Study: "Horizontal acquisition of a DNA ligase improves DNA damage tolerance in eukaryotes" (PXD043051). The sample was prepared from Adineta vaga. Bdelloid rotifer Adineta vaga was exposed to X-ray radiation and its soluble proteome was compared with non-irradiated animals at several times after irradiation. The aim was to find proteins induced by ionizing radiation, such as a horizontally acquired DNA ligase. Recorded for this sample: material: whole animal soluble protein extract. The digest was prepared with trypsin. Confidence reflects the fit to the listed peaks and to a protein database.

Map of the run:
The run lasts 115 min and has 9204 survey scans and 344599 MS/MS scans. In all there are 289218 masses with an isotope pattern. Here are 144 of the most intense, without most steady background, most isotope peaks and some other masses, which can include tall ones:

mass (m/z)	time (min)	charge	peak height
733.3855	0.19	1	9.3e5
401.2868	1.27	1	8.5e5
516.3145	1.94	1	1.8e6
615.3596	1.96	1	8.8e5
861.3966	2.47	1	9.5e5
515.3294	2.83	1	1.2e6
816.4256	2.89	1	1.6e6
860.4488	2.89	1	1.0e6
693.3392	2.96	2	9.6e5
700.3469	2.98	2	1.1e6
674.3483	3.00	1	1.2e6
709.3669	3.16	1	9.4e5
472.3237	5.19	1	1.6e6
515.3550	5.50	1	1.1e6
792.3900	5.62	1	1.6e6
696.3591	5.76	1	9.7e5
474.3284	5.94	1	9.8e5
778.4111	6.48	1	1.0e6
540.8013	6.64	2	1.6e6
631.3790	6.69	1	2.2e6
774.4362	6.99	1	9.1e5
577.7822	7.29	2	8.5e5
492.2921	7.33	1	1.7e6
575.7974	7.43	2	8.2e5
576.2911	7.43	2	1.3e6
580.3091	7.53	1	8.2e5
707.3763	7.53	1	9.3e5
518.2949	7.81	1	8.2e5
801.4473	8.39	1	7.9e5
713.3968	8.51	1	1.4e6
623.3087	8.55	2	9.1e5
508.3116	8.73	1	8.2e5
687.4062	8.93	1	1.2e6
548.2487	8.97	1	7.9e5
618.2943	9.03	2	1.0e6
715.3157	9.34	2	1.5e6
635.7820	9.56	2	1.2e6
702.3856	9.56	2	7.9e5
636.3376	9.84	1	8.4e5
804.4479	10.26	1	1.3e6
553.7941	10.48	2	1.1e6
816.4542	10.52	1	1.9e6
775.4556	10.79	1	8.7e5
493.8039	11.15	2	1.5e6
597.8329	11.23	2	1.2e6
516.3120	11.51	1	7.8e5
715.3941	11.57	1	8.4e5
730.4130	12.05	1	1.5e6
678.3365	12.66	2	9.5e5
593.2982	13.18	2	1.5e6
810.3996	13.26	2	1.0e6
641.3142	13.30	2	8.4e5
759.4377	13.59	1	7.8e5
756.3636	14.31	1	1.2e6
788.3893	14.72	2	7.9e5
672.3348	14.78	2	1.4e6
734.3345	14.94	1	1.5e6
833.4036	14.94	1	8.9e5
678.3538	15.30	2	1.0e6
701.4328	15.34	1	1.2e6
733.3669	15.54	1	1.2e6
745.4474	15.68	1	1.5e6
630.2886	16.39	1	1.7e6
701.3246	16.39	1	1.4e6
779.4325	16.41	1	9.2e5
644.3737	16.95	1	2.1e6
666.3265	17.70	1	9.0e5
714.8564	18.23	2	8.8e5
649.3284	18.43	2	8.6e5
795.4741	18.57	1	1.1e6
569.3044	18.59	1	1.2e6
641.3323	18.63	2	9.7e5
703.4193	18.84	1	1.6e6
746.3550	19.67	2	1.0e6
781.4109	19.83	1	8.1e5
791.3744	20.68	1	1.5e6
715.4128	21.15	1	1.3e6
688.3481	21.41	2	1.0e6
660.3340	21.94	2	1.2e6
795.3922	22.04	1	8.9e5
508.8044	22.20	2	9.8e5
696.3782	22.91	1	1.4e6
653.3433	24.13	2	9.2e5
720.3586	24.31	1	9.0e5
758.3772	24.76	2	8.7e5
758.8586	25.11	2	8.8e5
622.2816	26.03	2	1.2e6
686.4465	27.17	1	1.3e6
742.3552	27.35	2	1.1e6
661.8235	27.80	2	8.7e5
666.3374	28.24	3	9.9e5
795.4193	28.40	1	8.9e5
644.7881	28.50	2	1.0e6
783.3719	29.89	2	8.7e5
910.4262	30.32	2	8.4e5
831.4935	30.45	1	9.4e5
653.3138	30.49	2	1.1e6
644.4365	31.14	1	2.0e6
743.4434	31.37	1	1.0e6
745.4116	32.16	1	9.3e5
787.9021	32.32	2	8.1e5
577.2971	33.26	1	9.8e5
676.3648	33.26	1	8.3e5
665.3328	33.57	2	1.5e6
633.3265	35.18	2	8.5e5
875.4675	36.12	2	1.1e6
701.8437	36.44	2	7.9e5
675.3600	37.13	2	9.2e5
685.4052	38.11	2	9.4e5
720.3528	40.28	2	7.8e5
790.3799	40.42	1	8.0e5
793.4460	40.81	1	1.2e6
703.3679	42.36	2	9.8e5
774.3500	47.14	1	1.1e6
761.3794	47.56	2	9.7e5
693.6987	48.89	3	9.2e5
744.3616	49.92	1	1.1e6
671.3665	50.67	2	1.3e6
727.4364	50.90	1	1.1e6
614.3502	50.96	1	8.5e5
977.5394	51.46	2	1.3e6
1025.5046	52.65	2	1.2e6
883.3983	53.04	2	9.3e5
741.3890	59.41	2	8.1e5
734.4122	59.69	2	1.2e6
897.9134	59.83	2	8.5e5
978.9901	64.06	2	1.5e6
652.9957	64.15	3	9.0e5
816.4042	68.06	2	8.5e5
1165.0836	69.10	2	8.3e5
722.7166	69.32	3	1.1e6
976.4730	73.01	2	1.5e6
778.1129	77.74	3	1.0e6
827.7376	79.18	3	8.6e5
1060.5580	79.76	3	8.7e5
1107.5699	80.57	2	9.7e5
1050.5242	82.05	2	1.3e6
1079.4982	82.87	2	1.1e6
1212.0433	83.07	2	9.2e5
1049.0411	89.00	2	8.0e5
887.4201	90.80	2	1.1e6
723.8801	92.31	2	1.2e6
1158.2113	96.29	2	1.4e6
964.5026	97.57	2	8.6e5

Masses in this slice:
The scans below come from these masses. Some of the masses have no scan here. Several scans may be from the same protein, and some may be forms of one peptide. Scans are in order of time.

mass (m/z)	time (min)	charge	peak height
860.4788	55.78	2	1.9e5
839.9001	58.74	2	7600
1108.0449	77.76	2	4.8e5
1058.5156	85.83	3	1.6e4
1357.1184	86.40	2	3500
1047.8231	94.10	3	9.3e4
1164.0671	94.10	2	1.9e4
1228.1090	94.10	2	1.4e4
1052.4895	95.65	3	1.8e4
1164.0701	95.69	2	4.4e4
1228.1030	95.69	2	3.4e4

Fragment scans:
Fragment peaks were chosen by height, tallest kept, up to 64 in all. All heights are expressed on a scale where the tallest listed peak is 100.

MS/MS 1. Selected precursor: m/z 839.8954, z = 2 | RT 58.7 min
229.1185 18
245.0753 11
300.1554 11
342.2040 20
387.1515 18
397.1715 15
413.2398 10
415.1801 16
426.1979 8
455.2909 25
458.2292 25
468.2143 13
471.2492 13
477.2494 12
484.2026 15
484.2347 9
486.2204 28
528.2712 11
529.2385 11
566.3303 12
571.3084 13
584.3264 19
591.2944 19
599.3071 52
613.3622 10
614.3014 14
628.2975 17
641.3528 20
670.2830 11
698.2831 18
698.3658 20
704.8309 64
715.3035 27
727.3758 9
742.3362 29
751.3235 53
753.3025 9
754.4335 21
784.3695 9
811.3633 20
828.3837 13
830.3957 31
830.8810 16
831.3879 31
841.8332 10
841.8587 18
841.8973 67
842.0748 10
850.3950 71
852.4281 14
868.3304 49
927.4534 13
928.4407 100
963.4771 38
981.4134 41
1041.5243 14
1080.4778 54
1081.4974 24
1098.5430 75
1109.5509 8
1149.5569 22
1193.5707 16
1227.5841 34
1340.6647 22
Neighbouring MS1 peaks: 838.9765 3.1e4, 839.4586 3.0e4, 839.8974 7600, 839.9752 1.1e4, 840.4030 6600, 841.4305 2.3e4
Match: EDVAAIVIDNGSGMC(+57.02)K - high, 90%
Peak annotations: {"1080.48": "y10", "599.31": "b6", "868.33": "y8", "981.41": "y9", "831.39": "prec-NH3++", "486.22": "b5", "698.37": "b7", "415.18": "b4", "830.88": "prec-H2O++", "1193.57": "y11", "397.17": "b4-H2O", "468.21": "b5-H2O", "571.31": "a6", "245.08": "b2", "753.30": "y7"}

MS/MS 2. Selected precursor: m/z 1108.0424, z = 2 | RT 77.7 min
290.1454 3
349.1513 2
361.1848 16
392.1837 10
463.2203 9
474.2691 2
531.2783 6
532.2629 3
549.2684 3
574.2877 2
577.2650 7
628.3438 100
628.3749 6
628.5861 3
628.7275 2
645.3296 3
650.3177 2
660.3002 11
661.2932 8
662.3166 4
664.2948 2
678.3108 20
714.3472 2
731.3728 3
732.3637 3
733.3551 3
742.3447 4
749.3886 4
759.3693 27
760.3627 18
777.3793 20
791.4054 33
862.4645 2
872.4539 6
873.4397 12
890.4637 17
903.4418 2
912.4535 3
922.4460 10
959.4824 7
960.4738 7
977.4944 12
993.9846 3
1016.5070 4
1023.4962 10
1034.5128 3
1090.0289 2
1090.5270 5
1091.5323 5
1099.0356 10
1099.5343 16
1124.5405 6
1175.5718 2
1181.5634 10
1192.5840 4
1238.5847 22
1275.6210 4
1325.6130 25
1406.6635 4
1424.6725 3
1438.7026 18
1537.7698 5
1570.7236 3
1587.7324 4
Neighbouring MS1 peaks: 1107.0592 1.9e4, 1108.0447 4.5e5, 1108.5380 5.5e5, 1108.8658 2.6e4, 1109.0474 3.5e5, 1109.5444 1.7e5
Match: DLYANTVLSGGTTMYPGIADR - very high, 99%
Peak annotations: {"628.34": "y6", "791.41": "y7", "759.37": "b7-H2O", "1325.61": "y13", "1238.58": "y12", "777.38": "b7", "678.31": "b6", "1438.70": "y14", "890.46": "b8", "361.18": "y3", "1099.53": "prec-NH3++", "977.49": "b9", "873.44": "b8-NH3", "660.30": "b6-H2O", "392.18": "b3", "1099.04": "prec-H2O++", "1181.56": "y11", "1023.50": "y9", "922.45": "y8", "463.22": "b4", "577.27": "b5", "960.47": "b9-NH3", "959.48": "b9-H2O", "1124.54": "y10", "872.45": "b8-H2O", "1091.53": "b11", "1537.77": "y15", "1192.58": "b12", "749.39": "a7", "1275.62": "b13-H2O", "1016.51": "b10-H2O", "1406.66": "b14-H2O", "1587.73": "b15", "1424.67": "b14", "993.98": "y19++", "290.15": "y2", "549.27": "a5", "912.45": "y18++", "1034.51": "b10", "1570.72": "b15-NH3", "862.46": "a8", "903.44": "y18-H2O++", "474.27": "y4", "349.15": "internal-YAN", "650.32": "a6"}

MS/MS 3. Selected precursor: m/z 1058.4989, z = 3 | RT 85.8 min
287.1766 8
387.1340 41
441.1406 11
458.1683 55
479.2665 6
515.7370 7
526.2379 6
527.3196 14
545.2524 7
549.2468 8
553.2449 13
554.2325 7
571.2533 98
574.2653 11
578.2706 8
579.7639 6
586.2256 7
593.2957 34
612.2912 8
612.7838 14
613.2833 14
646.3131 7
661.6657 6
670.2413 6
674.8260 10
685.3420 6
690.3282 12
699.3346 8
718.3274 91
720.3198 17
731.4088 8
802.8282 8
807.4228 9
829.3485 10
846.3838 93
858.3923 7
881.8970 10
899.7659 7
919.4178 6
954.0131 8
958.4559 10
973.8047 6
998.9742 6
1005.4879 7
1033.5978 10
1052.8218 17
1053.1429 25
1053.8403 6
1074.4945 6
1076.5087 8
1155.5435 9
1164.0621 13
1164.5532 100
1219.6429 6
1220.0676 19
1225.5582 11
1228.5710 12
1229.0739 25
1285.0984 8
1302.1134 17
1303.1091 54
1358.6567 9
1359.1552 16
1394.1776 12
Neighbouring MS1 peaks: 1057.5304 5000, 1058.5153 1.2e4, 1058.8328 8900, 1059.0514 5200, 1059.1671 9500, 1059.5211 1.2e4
Match: C(+57.02)PEALFQPSFLGMETAGIHETTYN(+0.98)SIMK - high, 85%
Peak annotations: {"1164.55": "y21++", "571.25": "b5", "846.38": "b7", "718.33": "b6", "458.17": "b4", "387.13": "b3", "593.30": "y5", "1229.07": "y22++ isotope", "1220.07": "y22-NH3++", "1302.11": "y23++", "1052.82": "prec-NH3+++", "1359.16": "y24++ isotope", "613.28": "y10++ isotope", "612.78": "y10++", "553.24": "b5-H2O", "690.33": "a6", "1228.57": "y22++", "1394.18": "y25++", "958.46": "y8", "829.35": "b7-NH3", "1358.66": "y24++", "1155.54": "y21-H2O++", "998.97": "y18++"}

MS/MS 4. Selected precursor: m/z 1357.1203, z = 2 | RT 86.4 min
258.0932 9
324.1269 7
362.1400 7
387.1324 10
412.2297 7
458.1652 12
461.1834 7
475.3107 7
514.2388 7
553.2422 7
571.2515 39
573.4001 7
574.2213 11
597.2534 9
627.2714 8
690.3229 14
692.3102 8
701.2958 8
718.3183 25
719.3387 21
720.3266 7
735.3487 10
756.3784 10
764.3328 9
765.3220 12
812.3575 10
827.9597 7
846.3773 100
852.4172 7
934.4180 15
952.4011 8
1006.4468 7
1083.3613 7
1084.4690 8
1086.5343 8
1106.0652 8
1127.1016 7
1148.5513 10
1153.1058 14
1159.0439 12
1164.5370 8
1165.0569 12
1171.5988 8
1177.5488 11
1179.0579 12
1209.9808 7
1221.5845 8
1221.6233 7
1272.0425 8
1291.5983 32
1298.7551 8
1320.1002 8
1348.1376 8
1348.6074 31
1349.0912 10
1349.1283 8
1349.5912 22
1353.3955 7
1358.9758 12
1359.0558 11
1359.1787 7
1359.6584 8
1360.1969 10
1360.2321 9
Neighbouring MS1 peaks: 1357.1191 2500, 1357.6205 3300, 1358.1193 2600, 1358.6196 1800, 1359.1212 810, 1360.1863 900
Compared with scan 3, this peptide measures about 460.25 Da lighter. The peaks in common include that scan's b3, b4, b5, b6 and b7.
Match: C(+57.02)PEALFQPSFLGMETAGIHETTYN - high, 90%
Peak annotations: {"846.38": "b7", "571.25": "b5", "1348.61": "prec-NH3++", "718.32": "b6", "1349.59": "y12-NH3", "934.42": "y8", "690.32": "a6", "1159.04": "b21++", "458.17": "b4", "1177.55": "b10", "387.13": "b3", "764.33": "y6", "258.09": "b2", "627.27": "y5", "1348.14": "prec-H2O++", "553.24": "b5-H2O", "362.14": "internal-MET"}

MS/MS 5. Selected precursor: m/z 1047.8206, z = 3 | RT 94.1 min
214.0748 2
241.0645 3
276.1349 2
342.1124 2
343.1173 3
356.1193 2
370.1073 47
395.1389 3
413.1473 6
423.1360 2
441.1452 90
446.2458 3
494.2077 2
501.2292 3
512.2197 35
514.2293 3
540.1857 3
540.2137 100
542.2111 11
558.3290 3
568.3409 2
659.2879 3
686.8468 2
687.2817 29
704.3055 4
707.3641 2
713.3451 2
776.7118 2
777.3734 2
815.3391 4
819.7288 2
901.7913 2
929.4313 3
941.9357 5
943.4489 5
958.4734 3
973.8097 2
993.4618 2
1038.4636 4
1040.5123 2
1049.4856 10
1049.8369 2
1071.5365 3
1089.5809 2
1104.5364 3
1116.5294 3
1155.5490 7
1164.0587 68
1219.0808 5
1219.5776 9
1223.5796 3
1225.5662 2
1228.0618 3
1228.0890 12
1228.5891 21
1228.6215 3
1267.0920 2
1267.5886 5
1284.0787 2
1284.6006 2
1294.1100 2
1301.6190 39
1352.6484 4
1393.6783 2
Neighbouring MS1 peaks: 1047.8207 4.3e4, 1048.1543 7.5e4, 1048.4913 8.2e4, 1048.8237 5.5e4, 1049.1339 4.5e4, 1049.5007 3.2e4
Match: C(+39.99)PEAVFQPSFLGMETAGIHETTYNSIMK - low, 40%
Peak annotations: {"540.21": "b5", "441.15": "b4", "1164.06": "y21++", "370.11": "b3", "1301.62": "y23++", "512.22": "a5", "687.28": "b6", "1228.59": "y22++ isotope", "1228.09": "y22++", "1219.58": "y22-NH3++", "1155.55": "y21-NH3++", "413.15": "a4", "941.94": "y17++", "1219.08": "y22-H2O++", "815.34": "b7", "659.29": "a6", "1223.58": "y10", "241.06": "b2", "423.14": "b4-H2O", "276.13": "internal-FQ", "1393.68": "y12", "342.11": "a3"}

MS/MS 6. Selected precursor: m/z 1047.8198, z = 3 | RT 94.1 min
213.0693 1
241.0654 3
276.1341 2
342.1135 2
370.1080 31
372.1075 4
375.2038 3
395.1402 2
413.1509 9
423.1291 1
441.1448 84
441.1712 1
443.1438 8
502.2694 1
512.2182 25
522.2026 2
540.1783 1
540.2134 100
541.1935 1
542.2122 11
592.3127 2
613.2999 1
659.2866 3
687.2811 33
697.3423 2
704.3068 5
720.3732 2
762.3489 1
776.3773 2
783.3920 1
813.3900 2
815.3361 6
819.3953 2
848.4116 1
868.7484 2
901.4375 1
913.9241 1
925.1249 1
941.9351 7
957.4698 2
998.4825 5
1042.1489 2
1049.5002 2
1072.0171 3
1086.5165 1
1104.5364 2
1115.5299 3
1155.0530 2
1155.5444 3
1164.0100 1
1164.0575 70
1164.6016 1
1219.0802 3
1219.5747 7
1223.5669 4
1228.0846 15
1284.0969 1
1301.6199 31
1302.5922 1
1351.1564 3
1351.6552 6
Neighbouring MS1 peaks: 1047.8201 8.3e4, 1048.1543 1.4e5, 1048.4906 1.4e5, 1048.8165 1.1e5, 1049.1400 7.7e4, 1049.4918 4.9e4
Match: C(+39.99)PEAVFQPSFLGMETAGIHETTYNSIMK - moderate, 75%
Peak annotations: {"540.21": "b5", "441.14": "b4", "1164.06": "y21++", "687.28": "b6", "1301.62": "y23++", "370.11": "b3", "512.22": "a5", "1228.08": "y22++", "413.15": "a4", "941.94": "y17++", "1219.57": "y22-NH3++", "1351.66": "y24++ isotope", "815.34": "b7", "998.48": "y18++", "1223.57": "y10", "1072.02": "y19++", "1219.08": "y22-H2O++", "1155.54": "y21-NH3++", "1351.16": "y24++", "375.20": "internal-VFQ", "659.29": "a6", "241.07": "b2", "1115.53": "y20++", "342.11": "a3", "1155.05": "y21-H2O++", "957.47": "y8", "697.34": "y12++", "592.31": "y5", "522.20": "b5-H2O", "276.13": "internal-FQ", "1042.15": "prec-NH3+++", "1086.52": "y9", "213.07": "a2", "783.39": "y14++", "502.27": "internal-PSFLG", "423.13": "b4-H2O"}

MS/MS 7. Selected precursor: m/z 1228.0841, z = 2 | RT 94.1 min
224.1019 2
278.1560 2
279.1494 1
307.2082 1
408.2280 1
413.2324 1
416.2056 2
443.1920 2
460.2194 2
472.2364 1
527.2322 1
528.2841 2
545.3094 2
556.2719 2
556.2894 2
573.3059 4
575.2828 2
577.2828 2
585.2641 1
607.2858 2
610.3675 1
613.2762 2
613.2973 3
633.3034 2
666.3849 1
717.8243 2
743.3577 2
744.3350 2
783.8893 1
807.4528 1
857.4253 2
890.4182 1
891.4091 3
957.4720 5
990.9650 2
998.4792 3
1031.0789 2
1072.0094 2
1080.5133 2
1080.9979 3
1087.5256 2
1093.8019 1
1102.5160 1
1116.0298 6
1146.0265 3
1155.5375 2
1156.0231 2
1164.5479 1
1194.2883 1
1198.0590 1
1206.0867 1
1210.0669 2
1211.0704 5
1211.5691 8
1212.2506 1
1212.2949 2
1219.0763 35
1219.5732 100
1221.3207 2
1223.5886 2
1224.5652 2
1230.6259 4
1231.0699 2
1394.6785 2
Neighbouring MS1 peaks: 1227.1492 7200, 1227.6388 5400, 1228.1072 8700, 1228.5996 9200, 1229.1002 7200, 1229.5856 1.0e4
Match: QPSFLGMETAGIHETTYNSIMK - high, 85%
Peak annotations: {"1219.57": "prec-NH3++", "1219.08": "prec-H2O++", "957.47": "y8", "573.31": "b5", "613.30": "b6-NH3", "998.48": "y18++", "1081.00": "b20-NH3++", "1146.03": "b21-H2O++", "556.27": "b5-NH3", "743.36": "b7-H2O", "278.16": "y2", "744.34": "b7-NH3", "1155.54": "y21-NH3++", "443.19": "b4-NH3", "1223.59": "y10", "1080.51": "b20-H2O++", "575.28": "y5-NH3", "545.31": "a5", "460.22": "b4", "1072.01": "y19++", "890.42": "b8"}

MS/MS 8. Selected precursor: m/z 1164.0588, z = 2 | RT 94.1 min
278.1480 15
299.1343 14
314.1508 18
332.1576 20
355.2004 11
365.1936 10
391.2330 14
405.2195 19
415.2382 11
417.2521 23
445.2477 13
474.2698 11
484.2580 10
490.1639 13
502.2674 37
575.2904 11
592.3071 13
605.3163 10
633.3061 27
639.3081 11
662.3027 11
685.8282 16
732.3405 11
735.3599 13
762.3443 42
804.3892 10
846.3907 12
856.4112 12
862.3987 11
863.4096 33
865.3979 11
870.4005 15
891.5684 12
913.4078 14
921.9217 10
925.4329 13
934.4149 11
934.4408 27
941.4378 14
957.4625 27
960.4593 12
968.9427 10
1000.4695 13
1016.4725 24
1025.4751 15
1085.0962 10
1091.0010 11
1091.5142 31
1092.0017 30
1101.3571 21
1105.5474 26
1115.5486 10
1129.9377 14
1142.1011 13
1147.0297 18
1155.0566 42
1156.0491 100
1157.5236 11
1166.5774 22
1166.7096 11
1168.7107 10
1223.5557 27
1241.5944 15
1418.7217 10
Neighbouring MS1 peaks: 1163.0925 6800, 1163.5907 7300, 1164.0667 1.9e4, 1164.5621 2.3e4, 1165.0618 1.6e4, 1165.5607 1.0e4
Against scan 7, this peptide measures about 128.05 Da lighter. The peaks in common include scan 7's y2 and y8. Shifted by that mass: scan 7's b5 to 445.25 (b4 here).
Match: PSFLGMETAGIHETTYNSIMK - very high, 99%
Peak annotations: {"762.34": "b7", "1155.06": "prec-H2O++", "502.27": "b5", "863.41": "b8", "633.31": "b6", "957.46": "y8", "1223.56": "y10", "934.44": "b9", "1016.47": "b19-H2O++", "332.16": "b3", "314.15": "b3-H2O", "685.83": "b13++", "278.15": "y2", "1241.59": "b12", "1025.48": "b19++", "391.23": "y3", "925.43": "b17++", "592.31": "y5", "445.25": "b4", "856.41": "y7", "1091.00": "b20++", "474.27": "a5", "575.29": "y5-NH3", "484.26": "b5-H2O", "1115.55": "y20++", "968.94": "b18++"}

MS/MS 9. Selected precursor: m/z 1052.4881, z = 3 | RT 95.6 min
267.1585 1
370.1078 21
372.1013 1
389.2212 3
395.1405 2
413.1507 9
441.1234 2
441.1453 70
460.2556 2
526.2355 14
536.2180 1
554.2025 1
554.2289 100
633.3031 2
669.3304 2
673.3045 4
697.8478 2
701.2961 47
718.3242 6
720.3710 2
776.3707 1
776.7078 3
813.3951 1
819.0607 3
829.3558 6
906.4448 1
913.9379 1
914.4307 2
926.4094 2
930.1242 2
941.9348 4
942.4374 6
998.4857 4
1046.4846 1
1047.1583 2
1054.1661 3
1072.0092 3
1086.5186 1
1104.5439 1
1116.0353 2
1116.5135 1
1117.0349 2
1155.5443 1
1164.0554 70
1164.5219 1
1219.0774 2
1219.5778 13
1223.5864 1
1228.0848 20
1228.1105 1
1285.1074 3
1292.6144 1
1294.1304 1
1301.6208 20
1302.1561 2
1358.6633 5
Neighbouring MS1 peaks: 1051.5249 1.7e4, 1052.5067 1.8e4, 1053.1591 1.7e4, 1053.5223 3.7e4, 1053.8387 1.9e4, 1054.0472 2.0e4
Match: C(+39.99)PEALFQPSFLGMETAGIHETTYNSIMK - low, 40%
Peak annotations: {"554.23": "b5", "441.15": "b4", "1164.06": "y21++", "701.30": "b6", "370.11": "b3", "1301.62": "y23++", "1228.08": "y22++", "526.24": "a5", "1219.58": "y22-NH3++", "413.15": "a4", "829.36": "b7", "942.44": "y17++ isotope", "941.93": "y17++", "673.30": "a6", "998.49": "y18++", "1072.01": "y19++", "389.22": "internal-LFQ", "460.26": "y4-H2O", "1219.08": "y22-H2O++", "633.30": "internal-PSFLGM", "926.41": "b8", "536.22": "b5-H2O", "1086.52": "y9", "1292.61": "y23-H2O++", "1223.59": "y10", "1046.48": "prec-H2O+++", "1155.54": "y21-NH3++"}

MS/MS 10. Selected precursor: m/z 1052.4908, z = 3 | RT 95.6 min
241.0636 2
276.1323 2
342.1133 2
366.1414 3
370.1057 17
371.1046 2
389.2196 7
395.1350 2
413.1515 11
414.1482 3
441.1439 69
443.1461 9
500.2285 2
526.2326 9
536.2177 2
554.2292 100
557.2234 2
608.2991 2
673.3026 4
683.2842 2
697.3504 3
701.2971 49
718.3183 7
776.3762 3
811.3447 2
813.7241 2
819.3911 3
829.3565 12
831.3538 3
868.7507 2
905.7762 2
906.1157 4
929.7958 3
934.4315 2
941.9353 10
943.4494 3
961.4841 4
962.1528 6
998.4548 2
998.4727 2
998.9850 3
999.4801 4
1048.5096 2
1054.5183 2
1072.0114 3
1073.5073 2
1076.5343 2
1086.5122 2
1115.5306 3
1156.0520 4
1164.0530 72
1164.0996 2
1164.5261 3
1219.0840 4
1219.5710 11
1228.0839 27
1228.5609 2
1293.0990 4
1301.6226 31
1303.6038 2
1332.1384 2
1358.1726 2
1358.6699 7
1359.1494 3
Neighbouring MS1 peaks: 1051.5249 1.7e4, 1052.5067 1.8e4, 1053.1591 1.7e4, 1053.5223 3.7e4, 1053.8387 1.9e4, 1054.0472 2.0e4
Match: C(+39.99)PEALFQPSFLGMETAGIHETTYNSIMK - low, 40%
Peak annotations: {"554.23": "b5", "1164.05": "y21++", "441.14": "b4", "701.30": "b6", "1301.62": "y23++", "1228.08": "y22++", "370.11": "b3", "829.36": "b7", "1219.57": "y22-NH3++", "413.15": "a4", "941.94": "y17++", "526.23": "a5", "389.22": "internal-LFQ", "673.30": "a6", "1219.08": "y22-H2O++", "1293.10": "y23-NH3++", "1115.53": "y20++", "697.35": "y12++", "1072.01": "y19++", "536.22": "b5-H2O", "276.13": "internal-FQ", "1086.51": "y9", "811.34": "b7-H2O", "998.47": "y18++", "683.28": "b6-H2O", "342.11": "a3", "1358.17": "y24++", "241.06": "b2"}

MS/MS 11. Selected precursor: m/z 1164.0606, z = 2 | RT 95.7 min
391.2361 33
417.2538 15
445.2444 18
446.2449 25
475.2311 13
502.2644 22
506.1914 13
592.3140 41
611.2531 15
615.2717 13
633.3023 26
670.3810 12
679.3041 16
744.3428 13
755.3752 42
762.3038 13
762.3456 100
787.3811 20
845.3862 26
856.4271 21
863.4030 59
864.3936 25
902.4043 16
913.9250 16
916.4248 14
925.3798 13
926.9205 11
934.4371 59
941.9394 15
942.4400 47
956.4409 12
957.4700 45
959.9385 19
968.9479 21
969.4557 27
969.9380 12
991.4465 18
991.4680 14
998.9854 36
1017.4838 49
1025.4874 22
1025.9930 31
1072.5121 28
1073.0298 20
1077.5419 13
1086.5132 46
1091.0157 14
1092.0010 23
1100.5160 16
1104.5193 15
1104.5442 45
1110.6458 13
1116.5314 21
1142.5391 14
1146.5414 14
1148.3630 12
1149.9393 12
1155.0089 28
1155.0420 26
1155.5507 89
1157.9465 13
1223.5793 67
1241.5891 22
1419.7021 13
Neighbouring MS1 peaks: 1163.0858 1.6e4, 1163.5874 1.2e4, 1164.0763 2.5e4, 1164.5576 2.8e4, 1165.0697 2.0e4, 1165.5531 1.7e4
The same precursor as scan 8, but 2 min later. Shared peaks include scan 8's b18++, b19++, b20++, y3, y5, y7, y8 and y10.
Match: PSFLGMETAGIHETTYNSIMK - very high, 99%
Peak annotations: {"762.35": "b7", "1155.55": "prec-NH3++", "1223.58": "y10", "863.40": "b8", "934.44": "b9", "1086.51": "y9", "957.47": "y8", "1104.54": "b11", "755.38": "y6", "592.31": "y5", "391.24": "y3", "1025.99": "b19++ isotope", "969.46": "b18++ isotope", "845.39": "b8-H2O", "1155.04": "prec-H2O++", "633.30": "b6", "1241.59": "b12", "1025.49": "b19++", "502.26": "b5", "856.43": "y7", "968.95": "b18++", "959.94": "b18-H2O++", "445.24": "b4", "991.45": "b10", "941.94": "y17++", "1091.02": "b20++", "916.42": "b9-H2O", "744.34": "b7-H2O"}

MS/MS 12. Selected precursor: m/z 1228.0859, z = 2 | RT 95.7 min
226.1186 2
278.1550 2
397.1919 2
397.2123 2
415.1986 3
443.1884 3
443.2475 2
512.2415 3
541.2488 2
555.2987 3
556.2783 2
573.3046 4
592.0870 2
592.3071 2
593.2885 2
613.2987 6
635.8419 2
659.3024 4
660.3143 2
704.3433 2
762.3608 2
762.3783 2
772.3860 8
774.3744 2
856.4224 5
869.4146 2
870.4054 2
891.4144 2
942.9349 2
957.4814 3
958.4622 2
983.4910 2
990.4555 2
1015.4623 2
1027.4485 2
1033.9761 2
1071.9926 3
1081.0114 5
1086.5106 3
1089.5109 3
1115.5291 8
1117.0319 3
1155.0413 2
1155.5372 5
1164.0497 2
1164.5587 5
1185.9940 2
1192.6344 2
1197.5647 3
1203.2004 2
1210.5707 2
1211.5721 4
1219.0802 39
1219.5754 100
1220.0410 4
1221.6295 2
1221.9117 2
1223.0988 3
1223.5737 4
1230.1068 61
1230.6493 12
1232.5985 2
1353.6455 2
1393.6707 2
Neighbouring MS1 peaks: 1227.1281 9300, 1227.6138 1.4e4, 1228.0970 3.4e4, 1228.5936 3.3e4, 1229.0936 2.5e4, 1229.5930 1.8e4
The same precursor as scan 7, but 2 min later. Shared peaks include scan 7's b5, y2, y8, y10 and y19++.
Match: QPSFLGMETAGIHETTYNSIMK - very high, 99%
Peak annotations: {"1219.58": "prec-NH3++", "1219.08": "prec-H2O++", "1115.53": "y20++", "613.30": "b6-NH3", "1081.01": "b20-NH3++", "856.42": "y7", "1164.56": "y21++ isotope", "1155.54": "y21-NH3++", "1223.57": "y10", "573.30": "b5", "957.48": "y8", "1086.51": "y9", "1089.51": "b20++", "443.19": "b4-NH3", "1071.99": "y19++", "555.30": "b5-H2O", "660.31": "y11-NH3++", "592.31": "y5", "1164.05": "y21++", "1393.67": "y12", "774.37": "y14-H2O++", "556.28": "b5-NH3", "1232.60": "b12", "278.16": "y2", "1155.04": "b21++", "226.12": "b2"}

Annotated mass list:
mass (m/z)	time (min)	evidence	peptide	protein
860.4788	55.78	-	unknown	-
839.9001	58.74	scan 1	EDVAAIVIDNGSGMC(+57.02)K	Actin (A0A814A413)
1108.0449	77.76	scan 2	DLYANTVLSGGTTMYPGIADR	a variant or close relative of Actin (A0A814A413)
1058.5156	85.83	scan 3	C(+57.02)PEALFQPSFLGMETAGIHETTYN(+0.98)SIMK	a variant or close relative of Actin (A0A814A413)
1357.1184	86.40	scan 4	C(+57.02)PEALFQPSFLGMETAGIHETTYN	a variant or close relative of Actin (A0A814A413)
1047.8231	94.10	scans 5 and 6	C(+39.99)PEAVFQPSFLGMETAGIHETTYNSIMK (uncertain)	a variant or close relative of Actin (A0A814A413), if the peptide is right
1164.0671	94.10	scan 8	PSFLGMETAGIHETTYNSIMK	a variant or close relative of Actin (A0A814A413)
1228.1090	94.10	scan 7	QPSFLGMETAGIHETTYNSIMK	a variant or close relative of Actin (A0A814A413)
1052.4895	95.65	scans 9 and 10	C(+39.99)PEALFQPSFLGMETAGIHETTYNSIMK (only a guess)	a variant or close relative of Actin (A0A814A413), if the peptide is right
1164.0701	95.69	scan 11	PSFLGMETAGIHETTYNSIMK	a variant or close relative of Actin (A0A814A413)
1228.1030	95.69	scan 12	QPSFLGMETAGIHETTYNSIMK	a variant or close relative of Actin (A0A814A413)

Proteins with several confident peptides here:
- Scans 1, 2, 3, 4, 7, 8, 11 and 12: 6 peptides of Actin (EDS130_LOCUS10977, A0A814A413, Adineta ricciae) or of its close relatives. Scans 5, 6, 9 and 10 may belong here too.